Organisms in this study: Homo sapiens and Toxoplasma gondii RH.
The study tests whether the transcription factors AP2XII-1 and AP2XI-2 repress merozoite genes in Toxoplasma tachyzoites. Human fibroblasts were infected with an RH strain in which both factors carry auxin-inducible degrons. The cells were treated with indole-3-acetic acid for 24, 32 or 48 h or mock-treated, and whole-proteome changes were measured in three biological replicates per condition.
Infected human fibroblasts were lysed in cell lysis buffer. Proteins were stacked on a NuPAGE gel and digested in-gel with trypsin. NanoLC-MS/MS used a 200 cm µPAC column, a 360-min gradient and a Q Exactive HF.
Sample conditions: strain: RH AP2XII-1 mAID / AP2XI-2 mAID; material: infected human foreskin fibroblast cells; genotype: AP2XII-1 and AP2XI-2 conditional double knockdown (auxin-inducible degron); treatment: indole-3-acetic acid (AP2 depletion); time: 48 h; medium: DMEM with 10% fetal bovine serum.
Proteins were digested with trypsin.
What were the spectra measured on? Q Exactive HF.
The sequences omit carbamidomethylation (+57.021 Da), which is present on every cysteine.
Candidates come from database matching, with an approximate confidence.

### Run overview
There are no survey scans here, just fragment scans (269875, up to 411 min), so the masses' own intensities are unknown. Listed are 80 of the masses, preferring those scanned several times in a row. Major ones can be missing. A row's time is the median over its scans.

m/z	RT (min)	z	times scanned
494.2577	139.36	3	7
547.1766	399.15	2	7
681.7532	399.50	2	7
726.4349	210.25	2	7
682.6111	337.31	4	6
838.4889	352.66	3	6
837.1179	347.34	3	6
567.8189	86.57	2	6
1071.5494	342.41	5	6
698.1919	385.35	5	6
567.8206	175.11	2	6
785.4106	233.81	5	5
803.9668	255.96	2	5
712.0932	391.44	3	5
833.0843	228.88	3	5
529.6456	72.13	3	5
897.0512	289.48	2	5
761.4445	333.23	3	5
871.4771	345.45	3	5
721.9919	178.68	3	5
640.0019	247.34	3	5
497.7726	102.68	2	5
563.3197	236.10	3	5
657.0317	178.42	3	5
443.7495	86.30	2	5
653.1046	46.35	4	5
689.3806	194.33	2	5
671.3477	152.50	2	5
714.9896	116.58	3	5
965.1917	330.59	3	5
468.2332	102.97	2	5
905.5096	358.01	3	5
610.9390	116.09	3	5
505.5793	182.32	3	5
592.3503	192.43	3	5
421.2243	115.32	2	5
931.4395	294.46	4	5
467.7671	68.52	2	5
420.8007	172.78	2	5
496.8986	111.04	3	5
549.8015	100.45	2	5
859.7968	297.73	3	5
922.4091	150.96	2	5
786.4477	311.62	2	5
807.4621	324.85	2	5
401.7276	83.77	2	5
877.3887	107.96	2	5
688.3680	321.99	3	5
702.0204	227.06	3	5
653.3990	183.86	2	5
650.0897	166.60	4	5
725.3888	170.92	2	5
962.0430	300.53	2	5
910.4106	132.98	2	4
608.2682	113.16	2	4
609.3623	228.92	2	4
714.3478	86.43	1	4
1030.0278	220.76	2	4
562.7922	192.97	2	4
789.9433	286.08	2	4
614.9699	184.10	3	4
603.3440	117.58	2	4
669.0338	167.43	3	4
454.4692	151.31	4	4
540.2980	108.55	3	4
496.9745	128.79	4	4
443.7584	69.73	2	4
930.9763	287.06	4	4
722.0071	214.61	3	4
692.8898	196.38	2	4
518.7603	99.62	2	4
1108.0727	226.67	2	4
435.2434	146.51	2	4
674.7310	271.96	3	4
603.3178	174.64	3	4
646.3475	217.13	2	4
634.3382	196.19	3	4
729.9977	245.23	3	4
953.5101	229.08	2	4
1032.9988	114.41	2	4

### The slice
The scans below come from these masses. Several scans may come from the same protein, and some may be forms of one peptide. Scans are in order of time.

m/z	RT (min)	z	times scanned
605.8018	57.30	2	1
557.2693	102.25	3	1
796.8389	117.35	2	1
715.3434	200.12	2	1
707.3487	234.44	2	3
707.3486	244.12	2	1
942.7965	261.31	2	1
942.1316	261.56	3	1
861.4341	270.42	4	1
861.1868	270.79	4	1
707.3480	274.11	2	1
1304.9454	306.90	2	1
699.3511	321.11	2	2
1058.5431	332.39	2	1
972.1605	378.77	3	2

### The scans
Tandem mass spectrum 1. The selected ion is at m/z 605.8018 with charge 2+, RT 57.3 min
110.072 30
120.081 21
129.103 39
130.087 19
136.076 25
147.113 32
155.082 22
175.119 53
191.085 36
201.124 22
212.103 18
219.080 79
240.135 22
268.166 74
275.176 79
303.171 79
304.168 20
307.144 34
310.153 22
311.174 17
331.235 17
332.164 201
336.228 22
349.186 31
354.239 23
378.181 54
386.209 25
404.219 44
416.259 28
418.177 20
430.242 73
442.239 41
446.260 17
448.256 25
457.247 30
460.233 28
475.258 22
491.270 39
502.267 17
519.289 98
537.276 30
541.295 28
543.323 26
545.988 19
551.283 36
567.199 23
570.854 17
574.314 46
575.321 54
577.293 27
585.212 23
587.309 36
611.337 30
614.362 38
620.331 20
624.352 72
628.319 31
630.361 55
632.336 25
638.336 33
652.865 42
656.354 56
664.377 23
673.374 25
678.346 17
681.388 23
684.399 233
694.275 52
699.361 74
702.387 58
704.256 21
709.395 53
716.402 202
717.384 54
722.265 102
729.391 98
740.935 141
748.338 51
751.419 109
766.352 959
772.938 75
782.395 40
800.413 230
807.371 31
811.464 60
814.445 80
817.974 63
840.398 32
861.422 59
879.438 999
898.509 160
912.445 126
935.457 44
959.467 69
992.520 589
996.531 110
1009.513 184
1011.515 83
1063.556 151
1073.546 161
Peak identities: y1 +R 175.119 | y3 +SS 349.186 | y4 +V 448.256 | y5 +A 519.289 | y7 +CS 766.352 | y8 +I 879.438 | y9 +L 992.520 | y10 +A 1063.556 | b2 +M[Oxidation]A 219.080 | b3 +L 332.164 | y4-H2O 430.242 | y5-NH3 502.267 | y7-H2O 748.338 | y8-H2O 861.422 | b2-CH4SO 155.082 | b3-CH4SO 268.166 | a2 191.085 | a3 304.168 | internal-CSAV 418.177
Possible peptides: {"M[Oxidation]ALICSAVSSR": "99%"}

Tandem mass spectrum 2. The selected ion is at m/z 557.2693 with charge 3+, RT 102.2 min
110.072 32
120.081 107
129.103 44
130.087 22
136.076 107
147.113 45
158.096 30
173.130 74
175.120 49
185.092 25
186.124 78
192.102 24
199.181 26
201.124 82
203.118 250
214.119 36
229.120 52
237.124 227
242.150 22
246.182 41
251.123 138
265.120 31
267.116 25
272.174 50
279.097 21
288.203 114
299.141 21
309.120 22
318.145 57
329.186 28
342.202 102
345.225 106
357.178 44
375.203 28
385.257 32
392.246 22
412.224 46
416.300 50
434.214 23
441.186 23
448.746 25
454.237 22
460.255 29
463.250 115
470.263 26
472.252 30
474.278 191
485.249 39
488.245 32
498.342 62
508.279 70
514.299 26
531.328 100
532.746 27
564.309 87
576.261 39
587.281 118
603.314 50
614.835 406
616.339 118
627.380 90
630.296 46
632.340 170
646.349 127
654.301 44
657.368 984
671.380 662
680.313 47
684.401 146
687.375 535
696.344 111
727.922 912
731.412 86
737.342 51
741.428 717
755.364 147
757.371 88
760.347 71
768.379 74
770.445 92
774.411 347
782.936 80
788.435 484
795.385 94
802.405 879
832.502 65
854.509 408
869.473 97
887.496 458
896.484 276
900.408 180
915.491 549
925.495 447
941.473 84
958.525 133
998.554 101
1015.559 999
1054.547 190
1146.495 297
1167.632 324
Peak identities: y1 +K 147.113 | y2 +V 246.182 | y4 +PM 474.278 | y6 +GT 632.340 | y7 +V 731.412 | y8 +G 788.435 | y9 +H 925.495 | y9²⁺ 463.250 | y13²⁺ 696.344 | y1-H2O 129.103 | y1-NH3 130.087 | a2 251.123 | Imm-H 110.072 | Imm-F 120.081 | Imm-Y 136.076
Possible peptides: {"FMYTAMHGVGTPMVK": "90%"}

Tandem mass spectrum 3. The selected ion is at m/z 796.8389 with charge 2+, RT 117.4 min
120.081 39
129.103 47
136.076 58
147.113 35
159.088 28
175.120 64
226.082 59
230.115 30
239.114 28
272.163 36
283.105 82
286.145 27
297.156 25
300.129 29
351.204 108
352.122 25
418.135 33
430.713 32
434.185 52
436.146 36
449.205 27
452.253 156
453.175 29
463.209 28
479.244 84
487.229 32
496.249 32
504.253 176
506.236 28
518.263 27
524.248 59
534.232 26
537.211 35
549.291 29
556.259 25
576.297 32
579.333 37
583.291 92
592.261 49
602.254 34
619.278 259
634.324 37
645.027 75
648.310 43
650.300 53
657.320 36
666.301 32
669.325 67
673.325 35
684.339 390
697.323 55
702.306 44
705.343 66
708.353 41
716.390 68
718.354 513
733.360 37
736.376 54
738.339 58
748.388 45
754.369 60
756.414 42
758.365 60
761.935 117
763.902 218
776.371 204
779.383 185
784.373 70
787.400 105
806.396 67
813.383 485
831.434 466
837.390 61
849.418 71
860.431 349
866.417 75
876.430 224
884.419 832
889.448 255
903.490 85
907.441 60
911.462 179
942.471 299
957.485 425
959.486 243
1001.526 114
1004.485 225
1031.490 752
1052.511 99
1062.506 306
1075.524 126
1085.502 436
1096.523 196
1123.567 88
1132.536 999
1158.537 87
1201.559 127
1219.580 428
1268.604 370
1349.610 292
Peak identities: y1 +K 147.113 | y3 +GF 351.204 | y4 +T 452.253 | y5 +M 583.291 | y6 +T 684.339 | y7 +E 813.383 | y8 +A 884.419 | y9 +F 1031.490 | y10 +T 1132.536 | y1-H2O 129.103 | y8-H2O 866.417 | b2-H2O 226.082 | b3-H2O 283.105 | internal-TFAE 449.205 | Imm-F 120.081
Possible peptides: {"ENGCTFAETMTGFK": "99%"}
Probably co-isolated: AGRPLCESVDPDMPPLSCEVR, 3+, precursor 795.71. Ions: y1 175.120 | b7 784.373 | y7 860.431 | y8 957.485 | b10 1085.502

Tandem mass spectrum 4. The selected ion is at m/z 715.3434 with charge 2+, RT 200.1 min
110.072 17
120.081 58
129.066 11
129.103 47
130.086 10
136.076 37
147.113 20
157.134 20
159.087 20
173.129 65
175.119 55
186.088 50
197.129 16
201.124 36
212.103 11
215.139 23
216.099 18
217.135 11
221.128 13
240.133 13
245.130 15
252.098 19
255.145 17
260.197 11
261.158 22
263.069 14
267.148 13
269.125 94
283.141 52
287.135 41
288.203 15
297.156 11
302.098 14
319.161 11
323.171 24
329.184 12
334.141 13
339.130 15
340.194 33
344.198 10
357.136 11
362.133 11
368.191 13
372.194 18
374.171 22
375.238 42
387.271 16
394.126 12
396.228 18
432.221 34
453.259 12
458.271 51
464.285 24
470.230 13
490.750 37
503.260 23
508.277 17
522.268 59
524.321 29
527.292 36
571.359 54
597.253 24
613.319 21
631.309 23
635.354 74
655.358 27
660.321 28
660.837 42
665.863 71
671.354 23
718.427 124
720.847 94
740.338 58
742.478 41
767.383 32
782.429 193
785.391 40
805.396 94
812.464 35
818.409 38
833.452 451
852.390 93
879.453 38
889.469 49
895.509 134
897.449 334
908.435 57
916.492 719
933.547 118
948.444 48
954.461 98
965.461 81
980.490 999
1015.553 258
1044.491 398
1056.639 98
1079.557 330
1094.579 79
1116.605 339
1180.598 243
Peak identities: y1 +R 175.119 | y2 +L 288.203 | y3 +S 375.238 | y4 +M[Oxidation] 522.268 | y5 +L 635.354 | y6 +F 782.429 | y7 +D 897.449 | y8 +M[Oxidation] 1044.491 | b2 +GQ 186.088 | b3 +T 287.135 | b8 908.435 | y4-CH4SO 458.271 | y5-CH4SO 571.359 | y6-CH4SO 718.427 | y7-CH4SO 833.452 | y7-H2O 879.453 | y8-CH4SO 980.490 | y9-CH4SO 1079.557 | y10-CH4SO 1180.598 | b3-H2O 269.125 | b4-H2O 368.191 | Imm-F 120.081
Possible peptides: {"GQTVM[Oxidation]DFLM[Oxidation]SLR": "99%"}

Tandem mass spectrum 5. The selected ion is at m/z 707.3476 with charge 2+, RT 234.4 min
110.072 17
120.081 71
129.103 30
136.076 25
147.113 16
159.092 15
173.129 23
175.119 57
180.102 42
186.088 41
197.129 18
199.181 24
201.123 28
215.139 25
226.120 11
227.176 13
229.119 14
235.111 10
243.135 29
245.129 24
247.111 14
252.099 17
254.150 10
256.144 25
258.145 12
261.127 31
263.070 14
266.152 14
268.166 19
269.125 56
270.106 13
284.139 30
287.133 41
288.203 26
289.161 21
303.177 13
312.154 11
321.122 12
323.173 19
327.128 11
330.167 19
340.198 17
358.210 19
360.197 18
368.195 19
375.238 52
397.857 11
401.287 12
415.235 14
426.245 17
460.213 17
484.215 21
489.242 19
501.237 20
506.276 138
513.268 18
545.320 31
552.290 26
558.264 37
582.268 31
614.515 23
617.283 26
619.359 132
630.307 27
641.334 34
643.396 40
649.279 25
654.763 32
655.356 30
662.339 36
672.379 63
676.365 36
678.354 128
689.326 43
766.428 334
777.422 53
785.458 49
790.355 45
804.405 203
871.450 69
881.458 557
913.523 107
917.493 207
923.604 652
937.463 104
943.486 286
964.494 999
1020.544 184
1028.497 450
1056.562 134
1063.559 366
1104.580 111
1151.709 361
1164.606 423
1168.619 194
Against scan 4, this peptide measures about 15.99 Da lighter. The peaks in common include that scan's b2, b3, y1, y2 and y3. Moved by the same mass: scan 4's y4 to 506.276, y5 to 619.359, y6 to 766.428, y7 to 881.458, y8 to 1028.497.
Peak identities: y1 +R 175.119 | y2 +L 288.203 | y3 +S 375.238 | y4 +M 506.276 | y5 +L 619.359 | y6 +F 766.428 | y7 +D 881.458 | y8 +M[Oxidation] 1028.497 | b2 +GQ 186.088 | b3 +T 287.133 | y3-NH3 358.210 | y8-CH4SO 964.494 | y9-CH4SO 1063.559 | y10-CH4SO 1164.606 | b3-H2O 269.125 | b3-NH3 270.106 | b4-H2O 368.195 | Imm-F 120.081
Possible peptides: {"GQTVM[Oxidation]DFLMSLR": "99%"}

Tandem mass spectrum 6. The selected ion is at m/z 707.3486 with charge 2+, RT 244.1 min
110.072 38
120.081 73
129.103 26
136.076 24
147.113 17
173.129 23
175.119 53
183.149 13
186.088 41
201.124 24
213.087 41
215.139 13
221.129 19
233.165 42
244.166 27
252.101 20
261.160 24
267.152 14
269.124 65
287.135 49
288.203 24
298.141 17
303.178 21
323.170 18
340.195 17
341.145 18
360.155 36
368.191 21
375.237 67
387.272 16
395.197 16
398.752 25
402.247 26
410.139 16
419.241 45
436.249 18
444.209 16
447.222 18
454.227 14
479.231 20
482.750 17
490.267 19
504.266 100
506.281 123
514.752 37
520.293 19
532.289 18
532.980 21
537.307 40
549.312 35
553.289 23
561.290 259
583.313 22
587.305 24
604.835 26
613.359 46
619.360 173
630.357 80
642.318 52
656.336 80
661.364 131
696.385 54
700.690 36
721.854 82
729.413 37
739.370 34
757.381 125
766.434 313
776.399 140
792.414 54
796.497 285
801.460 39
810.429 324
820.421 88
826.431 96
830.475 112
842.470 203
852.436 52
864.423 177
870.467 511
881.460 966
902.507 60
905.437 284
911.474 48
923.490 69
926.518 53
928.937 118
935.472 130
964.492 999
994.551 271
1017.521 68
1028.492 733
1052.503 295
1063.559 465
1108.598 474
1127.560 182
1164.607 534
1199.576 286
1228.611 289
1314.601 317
The same precursor as scan 5, but 10 min later. The peaks in common include scan 5's y1, y2, y3, y4, y5, y6, y7 and y8.
Peak identities: y1 +R 175.119 | y2 +L 288.203 | y3 +S 375.237 | y4 +M 506.281 | y5 +L 619.360 | y6 +F 766.434 | y7 +D 881.460 | y8 +M[Oxidation] 1028.492 | y8²⁺ 514.752 | y9 +V 1127.560 | y10 +T 1228.611 | b2 +GQ 186.088 | b3 +T 287.135 | y7-NH3 864.423 | y8-CH4SO 964.492 | y8-CH4SO²⁺ 482.750 | y9-CH4SO 1063.559 | y10-CH4SO 1164.607 | b3-H2O 269.124 | b4-H2O 368.191 | internal-M[Oxidation]DF 410.139 | internal-FLMS 479.231 | Imm-F 120.081
Possible peptides: {"GQTVM[Oxidation]DFLMSLR": "99%"}

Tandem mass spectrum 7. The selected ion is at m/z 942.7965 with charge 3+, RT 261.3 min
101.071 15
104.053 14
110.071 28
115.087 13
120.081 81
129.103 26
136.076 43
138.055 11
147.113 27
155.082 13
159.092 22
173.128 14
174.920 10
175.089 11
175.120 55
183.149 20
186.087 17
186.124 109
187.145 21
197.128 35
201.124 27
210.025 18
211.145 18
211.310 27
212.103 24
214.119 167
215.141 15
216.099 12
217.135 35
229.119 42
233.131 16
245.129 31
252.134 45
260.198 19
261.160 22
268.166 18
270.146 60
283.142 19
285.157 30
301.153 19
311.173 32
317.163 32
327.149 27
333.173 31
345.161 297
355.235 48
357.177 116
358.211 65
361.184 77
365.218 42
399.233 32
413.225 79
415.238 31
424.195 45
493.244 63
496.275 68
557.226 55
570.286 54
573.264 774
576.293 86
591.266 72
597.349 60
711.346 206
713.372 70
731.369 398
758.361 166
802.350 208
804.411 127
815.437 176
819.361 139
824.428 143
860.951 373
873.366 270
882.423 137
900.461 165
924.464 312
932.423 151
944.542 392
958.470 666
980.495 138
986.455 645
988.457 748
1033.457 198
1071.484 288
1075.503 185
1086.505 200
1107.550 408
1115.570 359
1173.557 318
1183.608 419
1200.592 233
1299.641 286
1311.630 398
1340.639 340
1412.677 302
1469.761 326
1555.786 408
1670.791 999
Peak identities: y1 +R 175.120 | y3 +AD 361.184 | y5 +PD 573.264 | y8 +AND 873.366 | y9 +I 986.455 | y12 +TLV 1299.641 | y14 +GL 1469.761 | b4 357.177 | a2 101.071 | Imm-H 110.071 | Imm-F 120.081
Possible peptides: {"GALDLAFQEADSHGLTLVIANDPDADR at M+2": "30%", "GALDLAFQ[Deamidated]EADSHGLTLVIANDPDADR at M+1": "15%"}
Either deamidation, or the instrument picked a heavier isotope.

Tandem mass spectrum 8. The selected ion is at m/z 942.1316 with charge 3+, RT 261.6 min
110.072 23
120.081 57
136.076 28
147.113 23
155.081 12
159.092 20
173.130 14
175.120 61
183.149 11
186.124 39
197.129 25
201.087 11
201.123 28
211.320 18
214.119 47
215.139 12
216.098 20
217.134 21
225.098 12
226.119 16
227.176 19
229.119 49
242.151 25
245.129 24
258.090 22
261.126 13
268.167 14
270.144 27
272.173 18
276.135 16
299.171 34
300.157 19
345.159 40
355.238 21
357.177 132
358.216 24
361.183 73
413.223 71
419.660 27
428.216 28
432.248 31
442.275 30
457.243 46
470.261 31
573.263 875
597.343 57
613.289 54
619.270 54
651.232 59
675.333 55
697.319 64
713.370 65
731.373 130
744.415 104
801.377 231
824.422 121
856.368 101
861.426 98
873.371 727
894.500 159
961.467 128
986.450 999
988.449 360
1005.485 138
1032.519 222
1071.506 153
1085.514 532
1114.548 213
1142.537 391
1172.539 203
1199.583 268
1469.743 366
Peak identities: y1 +R 175.120 | y3 +AD 361.183 | y5 +PD 573.263 | y8 +AND 873.371 | y9 +I 986.450 | y10 +V 1085.514 | y14 1469.743 | y21²⁺ 1142.537 | b3 +GAL 242.151 | b4 +D 357.177 | b5 +L 470.261 | b17-H2O²⁺ 861.426 | internal-LT-H2O 197.129 | internal-EA 201.087 | internal-LD-CO 201.123 | internal-LT 215.139 | internal-SH 225.098 | internal-LD 229.119 | internal-FQ 276.135 | internal-IAN 299.171 | internal-ALD 300.157 | Imm-H 110.072 | Imm-F 120.081
Possible peptides: {"GALDLAFQEADSHGLTLVIANDPDADR": "90%"}

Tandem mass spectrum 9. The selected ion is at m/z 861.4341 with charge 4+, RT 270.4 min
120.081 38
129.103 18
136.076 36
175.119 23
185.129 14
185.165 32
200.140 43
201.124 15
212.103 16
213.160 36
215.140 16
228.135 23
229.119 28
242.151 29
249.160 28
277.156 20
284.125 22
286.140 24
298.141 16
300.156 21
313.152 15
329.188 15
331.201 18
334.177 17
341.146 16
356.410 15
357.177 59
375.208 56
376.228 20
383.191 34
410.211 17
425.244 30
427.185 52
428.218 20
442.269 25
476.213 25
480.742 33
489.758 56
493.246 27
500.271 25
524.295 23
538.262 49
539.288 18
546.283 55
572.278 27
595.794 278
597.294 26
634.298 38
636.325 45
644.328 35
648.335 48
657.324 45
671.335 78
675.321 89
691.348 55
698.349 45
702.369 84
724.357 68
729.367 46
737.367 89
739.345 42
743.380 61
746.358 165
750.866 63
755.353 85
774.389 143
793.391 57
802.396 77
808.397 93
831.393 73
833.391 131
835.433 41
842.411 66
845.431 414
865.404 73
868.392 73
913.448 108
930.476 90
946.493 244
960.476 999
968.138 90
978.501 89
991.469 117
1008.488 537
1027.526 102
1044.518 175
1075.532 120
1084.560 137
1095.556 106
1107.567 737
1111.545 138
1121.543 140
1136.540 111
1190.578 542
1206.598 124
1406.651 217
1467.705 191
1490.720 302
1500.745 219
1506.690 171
Peak identities: y6 636.325 | y9 +ADR 978.501 | y9²⁺ 489.758 | y11 +PD 1190.578 | y11²⁺ 595.794 | y15²⁺ 802.396 | y28³⁺ 991.469 | b3 +GAL 242.151 | b4 +D 357.177 | y1-H2O 129.103 | y3-H2O 329.188 | y9-H2O 960.476 | y9-H2O²⁺ 480.742 | y10-H2O 1075.532 | y10-H2O²⁺ 538.262 | y15-H2O²⁺ 793.391 | internal-PDA 284.125 | internal-ALD 300.156 | internal-AFQE 476.213 | Imm-F 120.081
Possible peptides: {"GALDLAFQEADSHGLTLVIANDPDADRFAAAEK at M+1": "60%"}

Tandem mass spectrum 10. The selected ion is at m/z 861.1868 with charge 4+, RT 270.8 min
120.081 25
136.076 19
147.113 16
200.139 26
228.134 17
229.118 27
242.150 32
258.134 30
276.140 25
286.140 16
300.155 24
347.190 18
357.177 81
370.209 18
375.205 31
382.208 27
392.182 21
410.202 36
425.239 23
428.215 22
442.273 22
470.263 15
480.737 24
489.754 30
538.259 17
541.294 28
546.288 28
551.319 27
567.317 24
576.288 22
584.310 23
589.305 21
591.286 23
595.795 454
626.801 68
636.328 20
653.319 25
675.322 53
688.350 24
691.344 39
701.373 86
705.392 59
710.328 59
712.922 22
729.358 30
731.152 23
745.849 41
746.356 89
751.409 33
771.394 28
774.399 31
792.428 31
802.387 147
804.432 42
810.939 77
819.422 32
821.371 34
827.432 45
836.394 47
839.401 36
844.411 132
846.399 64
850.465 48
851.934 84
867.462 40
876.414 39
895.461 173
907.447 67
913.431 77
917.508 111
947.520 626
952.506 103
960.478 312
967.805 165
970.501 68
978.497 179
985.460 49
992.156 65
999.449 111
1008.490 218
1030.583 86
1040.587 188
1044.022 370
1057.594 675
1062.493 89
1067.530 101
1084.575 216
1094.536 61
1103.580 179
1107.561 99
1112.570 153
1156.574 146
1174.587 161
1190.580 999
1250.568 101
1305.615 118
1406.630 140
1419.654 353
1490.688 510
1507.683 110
Relative to scan 8, this peptide measures about 617.35 Da heavier. The peaks in common include that scan's b3, b4 and b5. Shifted by that mass: scan 8's y8 to 1490.688 (y14 here).
Peak identities: y1 +K 147.113 | y3 +AE 347.190 | y6 +FAA 636.328 | y7 +R 792.428 | y9 +AD 978.497 | y9²⁺ 489.754 | y11 +PD 1190.580 | y11²⁺ 595.795 | y12 +D 1305.615 | y12²⁺ 653.319 | y13 +N 1419.654 | y13²⁺ 710.328 | y14 +A 1490.688 | y14²⁺ 745.849 | y15²⁺ +I 802.387 | y16²⁺ +V 851.934 | y21²⁺ 1112.570 | y27³⁺ 967.805 | y30³⁺ +DLA 1067.530 | b3 +GAL 242.150 | b4 +D 357.177 | b5 +L 470.263 | b6 +A 541.294 | y9-H2O 960.478 | y10-H2O²⁺ 538.259 | y21-H2O²⁺ 1103.580 | internal-LD 229.118 | internal-ALD 300.155 | Imm-F 120.081
Possible peptides: {"GALDLAFQEADSHGLTLVIANDPDADRFAAAEK": "90%"}
Probably co-isolated: TADGGEQGQLQQLPLLHDDLLLHPVAEGIYAK, 4+, precursor 860.71. Ions: y5 551.319 | y8 850.465 | y9 947.520 | y10 1084.575

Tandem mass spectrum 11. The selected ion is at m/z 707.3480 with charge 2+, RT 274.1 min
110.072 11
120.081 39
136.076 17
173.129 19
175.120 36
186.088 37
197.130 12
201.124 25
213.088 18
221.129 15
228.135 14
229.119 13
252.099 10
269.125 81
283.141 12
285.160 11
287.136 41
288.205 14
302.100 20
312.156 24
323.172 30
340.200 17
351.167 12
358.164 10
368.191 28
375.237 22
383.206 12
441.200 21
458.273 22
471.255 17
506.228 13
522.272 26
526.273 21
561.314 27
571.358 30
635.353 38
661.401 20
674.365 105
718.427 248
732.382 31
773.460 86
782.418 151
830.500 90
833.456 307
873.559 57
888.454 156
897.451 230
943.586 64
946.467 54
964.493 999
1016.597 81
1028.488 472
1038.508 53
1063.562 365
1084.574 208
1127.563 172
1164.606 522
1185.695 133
The same precursor as scan 5, but 40 min later. A modification may sit on another residue here, which would move the fragments between the two sites. Shared peaks include that scan's b2, b3, y1, y2, y3 and y8.
Peak identities: y1 +R 175.120 | y2 +L 288.205 | y3 +S 375.237 | y4 +M[Oxidation] 522.272 | y5 +L 635.353 | y7 +DF 897.451 | y8 +M 1028.488 | y9 +V 1127.563 | b2 +GQ 186.088 | b3 +T 287.136 | y4-CH4SO 458.273 | y5-CH4SO 571.358 | y6-CH4SO 718.427 | y6-NH3²⁺ 383.206 | y7-CH4SO 833.456 | y8-CH4SO 964.493 | y9-CH4SO 1063.562 | y10-CH4SO 1164.606 | b3-H2O 269.125 | b4-H2O 368.191 | Imm-F 120.081
Possible peptides: {"GQTVMDFLM[Oxidation]SLR": "99%"}

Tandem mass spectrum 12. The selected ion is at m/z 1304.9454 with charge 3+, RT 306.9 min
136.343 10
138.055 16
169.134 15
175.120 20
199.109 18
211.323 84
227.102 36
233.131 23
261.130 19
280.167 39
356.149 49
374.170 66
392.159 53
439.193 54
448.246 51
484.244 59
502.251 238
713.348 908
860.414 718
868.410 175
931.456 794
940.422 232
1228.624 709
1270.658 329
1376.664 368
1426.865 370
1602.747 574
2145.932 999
Peak identities: y4 502.251 | y6 +PN 713.348 | y7 +F 860.414 | y8 +A 931.456 | y11 +PTV 1228.624 | b2 +M[Oxidation]L 261.130 | b8 868.410 | y4-H2O 484.244 | a2 233.131 | internal-TP 199.109 | internal-PE 227.102 | internal-PEE 356.149 | internal-PEF 374.170
Possible peptides: {"M[Oxidation]LAAFGFNDNLLTVDAQCTPDPEFPTVAFPNPEEK at M+1": "45%", "M[Oxidation]LAAFGFNDN[Deamidated]LLTVDAQCTPDPEFPTVAFPNPEEK": "10%"}
Either deamidation, or the instrument picked a heavier isotope.

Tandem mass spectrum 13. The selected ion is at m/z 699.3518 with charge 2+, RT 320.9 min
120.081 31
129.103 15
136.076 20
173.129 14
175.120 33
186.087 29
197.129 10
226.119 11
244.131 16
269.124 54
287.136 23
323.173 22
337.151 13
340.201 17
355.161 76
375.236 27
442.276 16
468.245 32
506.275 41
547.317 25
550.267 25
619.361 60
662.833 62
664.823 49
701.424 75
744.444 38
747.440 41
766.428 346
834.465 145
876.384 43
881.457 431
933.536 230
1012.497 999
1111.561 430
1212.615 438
Against scan 5, the neutral mass is about 15.99 Da lighter. The peaks in common include that scan's b2, b3, y1, y3, y4, y5, y6 and y7. Moved by the same mass: scan 5's y8 to 1012.497.
Peak identities: y1 +R 175.120 | y3 +SL 375.236 | y4 +M 506.275 | y5 +L 619.361 | y6 +F 766.428 | y7 +D 881.457 | y8 +M 1012.497 | y9 +V 1111.561 | y10 +T 1212.615 | b2 +GQ 186.087 | b3 +T 287.136 | b3-H2O 269.124 | Imm-F 120.081
Possible peptides: {"GQTVMDFLMSLR": "99%"}

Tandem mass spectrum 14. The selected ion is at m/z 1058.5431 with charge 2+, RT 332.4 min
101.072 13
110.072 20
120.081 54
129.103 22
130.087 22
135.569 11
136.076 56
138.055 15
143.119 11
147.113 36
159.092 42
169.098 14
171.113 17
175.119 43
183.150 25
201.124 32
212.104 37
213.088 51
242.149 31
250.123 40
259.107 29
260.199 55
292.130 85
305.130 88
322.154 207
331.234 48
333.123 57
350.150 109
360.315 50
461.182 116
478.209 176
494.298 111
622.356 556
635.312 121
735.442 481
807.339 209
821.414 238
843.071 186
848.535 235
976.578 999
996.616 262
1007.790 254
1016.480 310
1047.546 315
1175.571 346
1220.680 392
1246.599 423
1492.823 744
Peak identities: y1 +K 147.113 | y2 +I 260.199 | y3 +A 331.234 | y4 +Y 494.298 | y6 +GA 622.356 | y7 +L 735.442 | y8 +I 848.535 | y10 +GA 976.578 | b2 +WY 350.150 | b3 +Q 478.209 | y1-H2O 129.103 | y1-NH3 130.087 | b3-NH3 461.182 | a2 322.154 | internal-LG-CO 143.119 | internal-LG 171.113 | internal-LGA 242.149 | internal-YQ 292.130 | Imm-Q 101.072 | Imm-F 120.081 | Imm-Y 136.076 | Imm-W 159.092
Possible peptides: {"WYQFTGDELGAILGAYAIK": "99%"}

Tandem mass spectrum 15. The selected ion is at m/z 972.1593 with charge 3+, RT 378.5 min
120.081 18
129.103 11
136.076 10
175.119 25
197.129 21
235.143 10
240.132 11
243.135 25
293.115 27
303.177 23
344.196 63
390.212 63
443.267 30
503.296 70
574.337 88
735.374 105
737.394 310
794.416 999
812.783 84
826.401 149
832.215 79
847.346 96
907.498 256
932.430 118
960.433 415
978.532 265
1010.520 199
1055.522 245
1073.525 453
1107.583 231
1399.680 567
Peak identities: y1 +R 175.119 | y2 +Q 303.177 | y3 +S 390.212 | y4 +L 503.296 | y5 +A 574.337 | y6 +Y 737.394 | y7 +G 794.416 | y8 +L 907.498 | y9 +A 978.532 | y10 +E 1107.583 | y12 +YE 1399.680 | b8 847.346 | b9 +L 960.433 | b10 +I 1073.525 | b10-H2O 1055.522 | internal-PV 197.129 | internal-IE 243.135 | internal-YE 293.115 | internal-PVF 344.196 | internal-PVFV 443.267 | internal-PVFVYE 735.374 | Imm-F 120.081 | Imm-Y 136.076
Possible peptides: {"AIEM[Oxidation]EAEGLIPVFVYEEALGYALSQR": "99%"}

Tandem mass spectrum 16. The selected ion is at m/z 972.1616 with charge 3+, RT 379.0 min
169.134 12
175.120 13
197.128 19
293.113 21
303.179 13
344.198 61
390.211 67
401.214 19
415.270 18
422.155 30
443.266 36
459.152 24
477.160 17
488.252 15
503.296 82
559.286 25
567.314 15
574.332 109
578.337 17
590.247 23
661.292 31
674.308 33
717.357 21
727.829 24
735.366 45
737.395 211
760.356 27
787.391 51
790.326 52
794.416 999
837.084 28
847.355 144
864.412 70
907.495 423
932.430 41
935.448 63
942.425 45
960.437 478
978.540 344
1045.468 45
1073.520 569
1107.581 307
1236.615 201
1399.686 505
Same precursor as scan 15. The peaks in common include scan 15's y4, y5, y6, y7, y8, y9, y10 and y12.
Peak identities: y1 +R 175.120 | y2 +Q 303.179 | y3 +S 390.211 | y4 +L 503.296 | y5 +A 574.332 | y6 +Y 737.395 | y7 +G 794.416 | y8 +L 907.495 | y9 +A 978.540 | y10 +E 1107.581 | y11 +E 1236.615 | y12 +Y 1399.686 | b5 590.247 | b6 +A 661.292 | b7 +E 790.326 | b8 +G 847.355 | b9 +L 960.437 | b10 +I 1073.520 | b9-H2O 942.425 | internal-PV-CO 169.134 | internal-PV 197.128 | internal-YE 293.113 | internal-PVF 344.198 | internal-YEE 422.155 | internal-PVFV 443.266
Possible peptides: {"AIEM[Oxidation]EAEGLIPVFVYEEALGYALSQR": "99%"}

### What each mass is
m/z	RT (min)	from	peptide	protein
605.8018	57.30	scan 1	M[Oxidation]ALICSAVSSR	Glucosephosphate-mutase GPM2 (B9PVD0)
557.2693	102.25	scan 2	FMYTAMHGVGTPMVK	Glucosephosphate-mutase GPM2 (B9PVD0)
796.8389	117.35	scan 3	ENGCTFAETMTGFK	Glucosephosphate-mutase GPM2 (B9PVD0)
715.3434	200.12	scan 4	GQTVM[Oxidation]DFLM[Oxidation]SLR	Glucosephosphate-mutase GPM2 (B9PVD0)
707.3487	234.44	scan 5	GQTVM[Oxidation]DFLMSLR	Glucosephosphate-mutase GPM2 (B9PVD0)
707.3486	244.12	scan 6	GQTVM[Oxidation]DFLMSLR	Glucosephosphate-mutase GPM2 (B9PVD0)
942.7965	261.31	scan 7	GALDLAFQEADSHGLTLVIANDPDADR at M+2 (only a guess)	Glucosephosphate-mutase GPM2 (B9PVD0), if the peptide is right
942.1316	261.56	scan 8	GALDLAFQEADSHGLTLVIANDPDADR	Glucosephosphate-mutase GPM2 (B9PVD0)
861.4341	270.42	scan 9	GALDLAFQEADSHGLTLVIANDPDADRFAAAEK at M+1 (uncertain)	Glucosephosphate-mutase GPM2 (B9PVD0), if the peptide is right
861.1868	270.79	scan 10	GALDLAFQEADSHGLTLVIANDPDADRFAAAEK	Glucosephosphate-mutase GPM2 (B9PVD0)
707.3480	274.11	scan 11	GQTVMDFLM[Oxidation]SLR	Glucosephosphate-mutase GPM2 (B9PVD0)
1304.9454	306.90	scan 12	M[Oxidation]LAAFGFNDNLLTVDAQCTPDPEFPTVAFPNPEEK at M+1 (only a guess)	Glucosephosphate-mutase GPM2 (B9PVD0), if the peptide is right
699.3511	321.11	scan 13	GQTVMDFLMSLR	Glucosephosphate-mutase GPM2 (B9PVD0)
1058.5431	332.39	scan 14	WYQFTGDELGAILGAYAIK	Glucosephosphate-mutase GPM2 (B9PVD0)
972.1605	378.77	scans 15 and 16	AIEM[Oxidation]EAEGLIPVFVYEEALGYALSQR	Glucosephosphate-mutase GPM2 (B9PVD0)

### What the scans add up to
- Scans 1, 2, 3, 4, 5, 6, 8, 10, 11, 13, 14, 15 and 16: 8 peptides of Glucosephosphate-mutase GPM2 (BN1205_009980, B9PVD0, Toxoplasma gondii). These scans cover residues 251-265, 302-334, 339-357, 369-379, 387-400, 406-431 and 455-466 of its 597 residues. Scans 7, 9 and 12 may belong here too.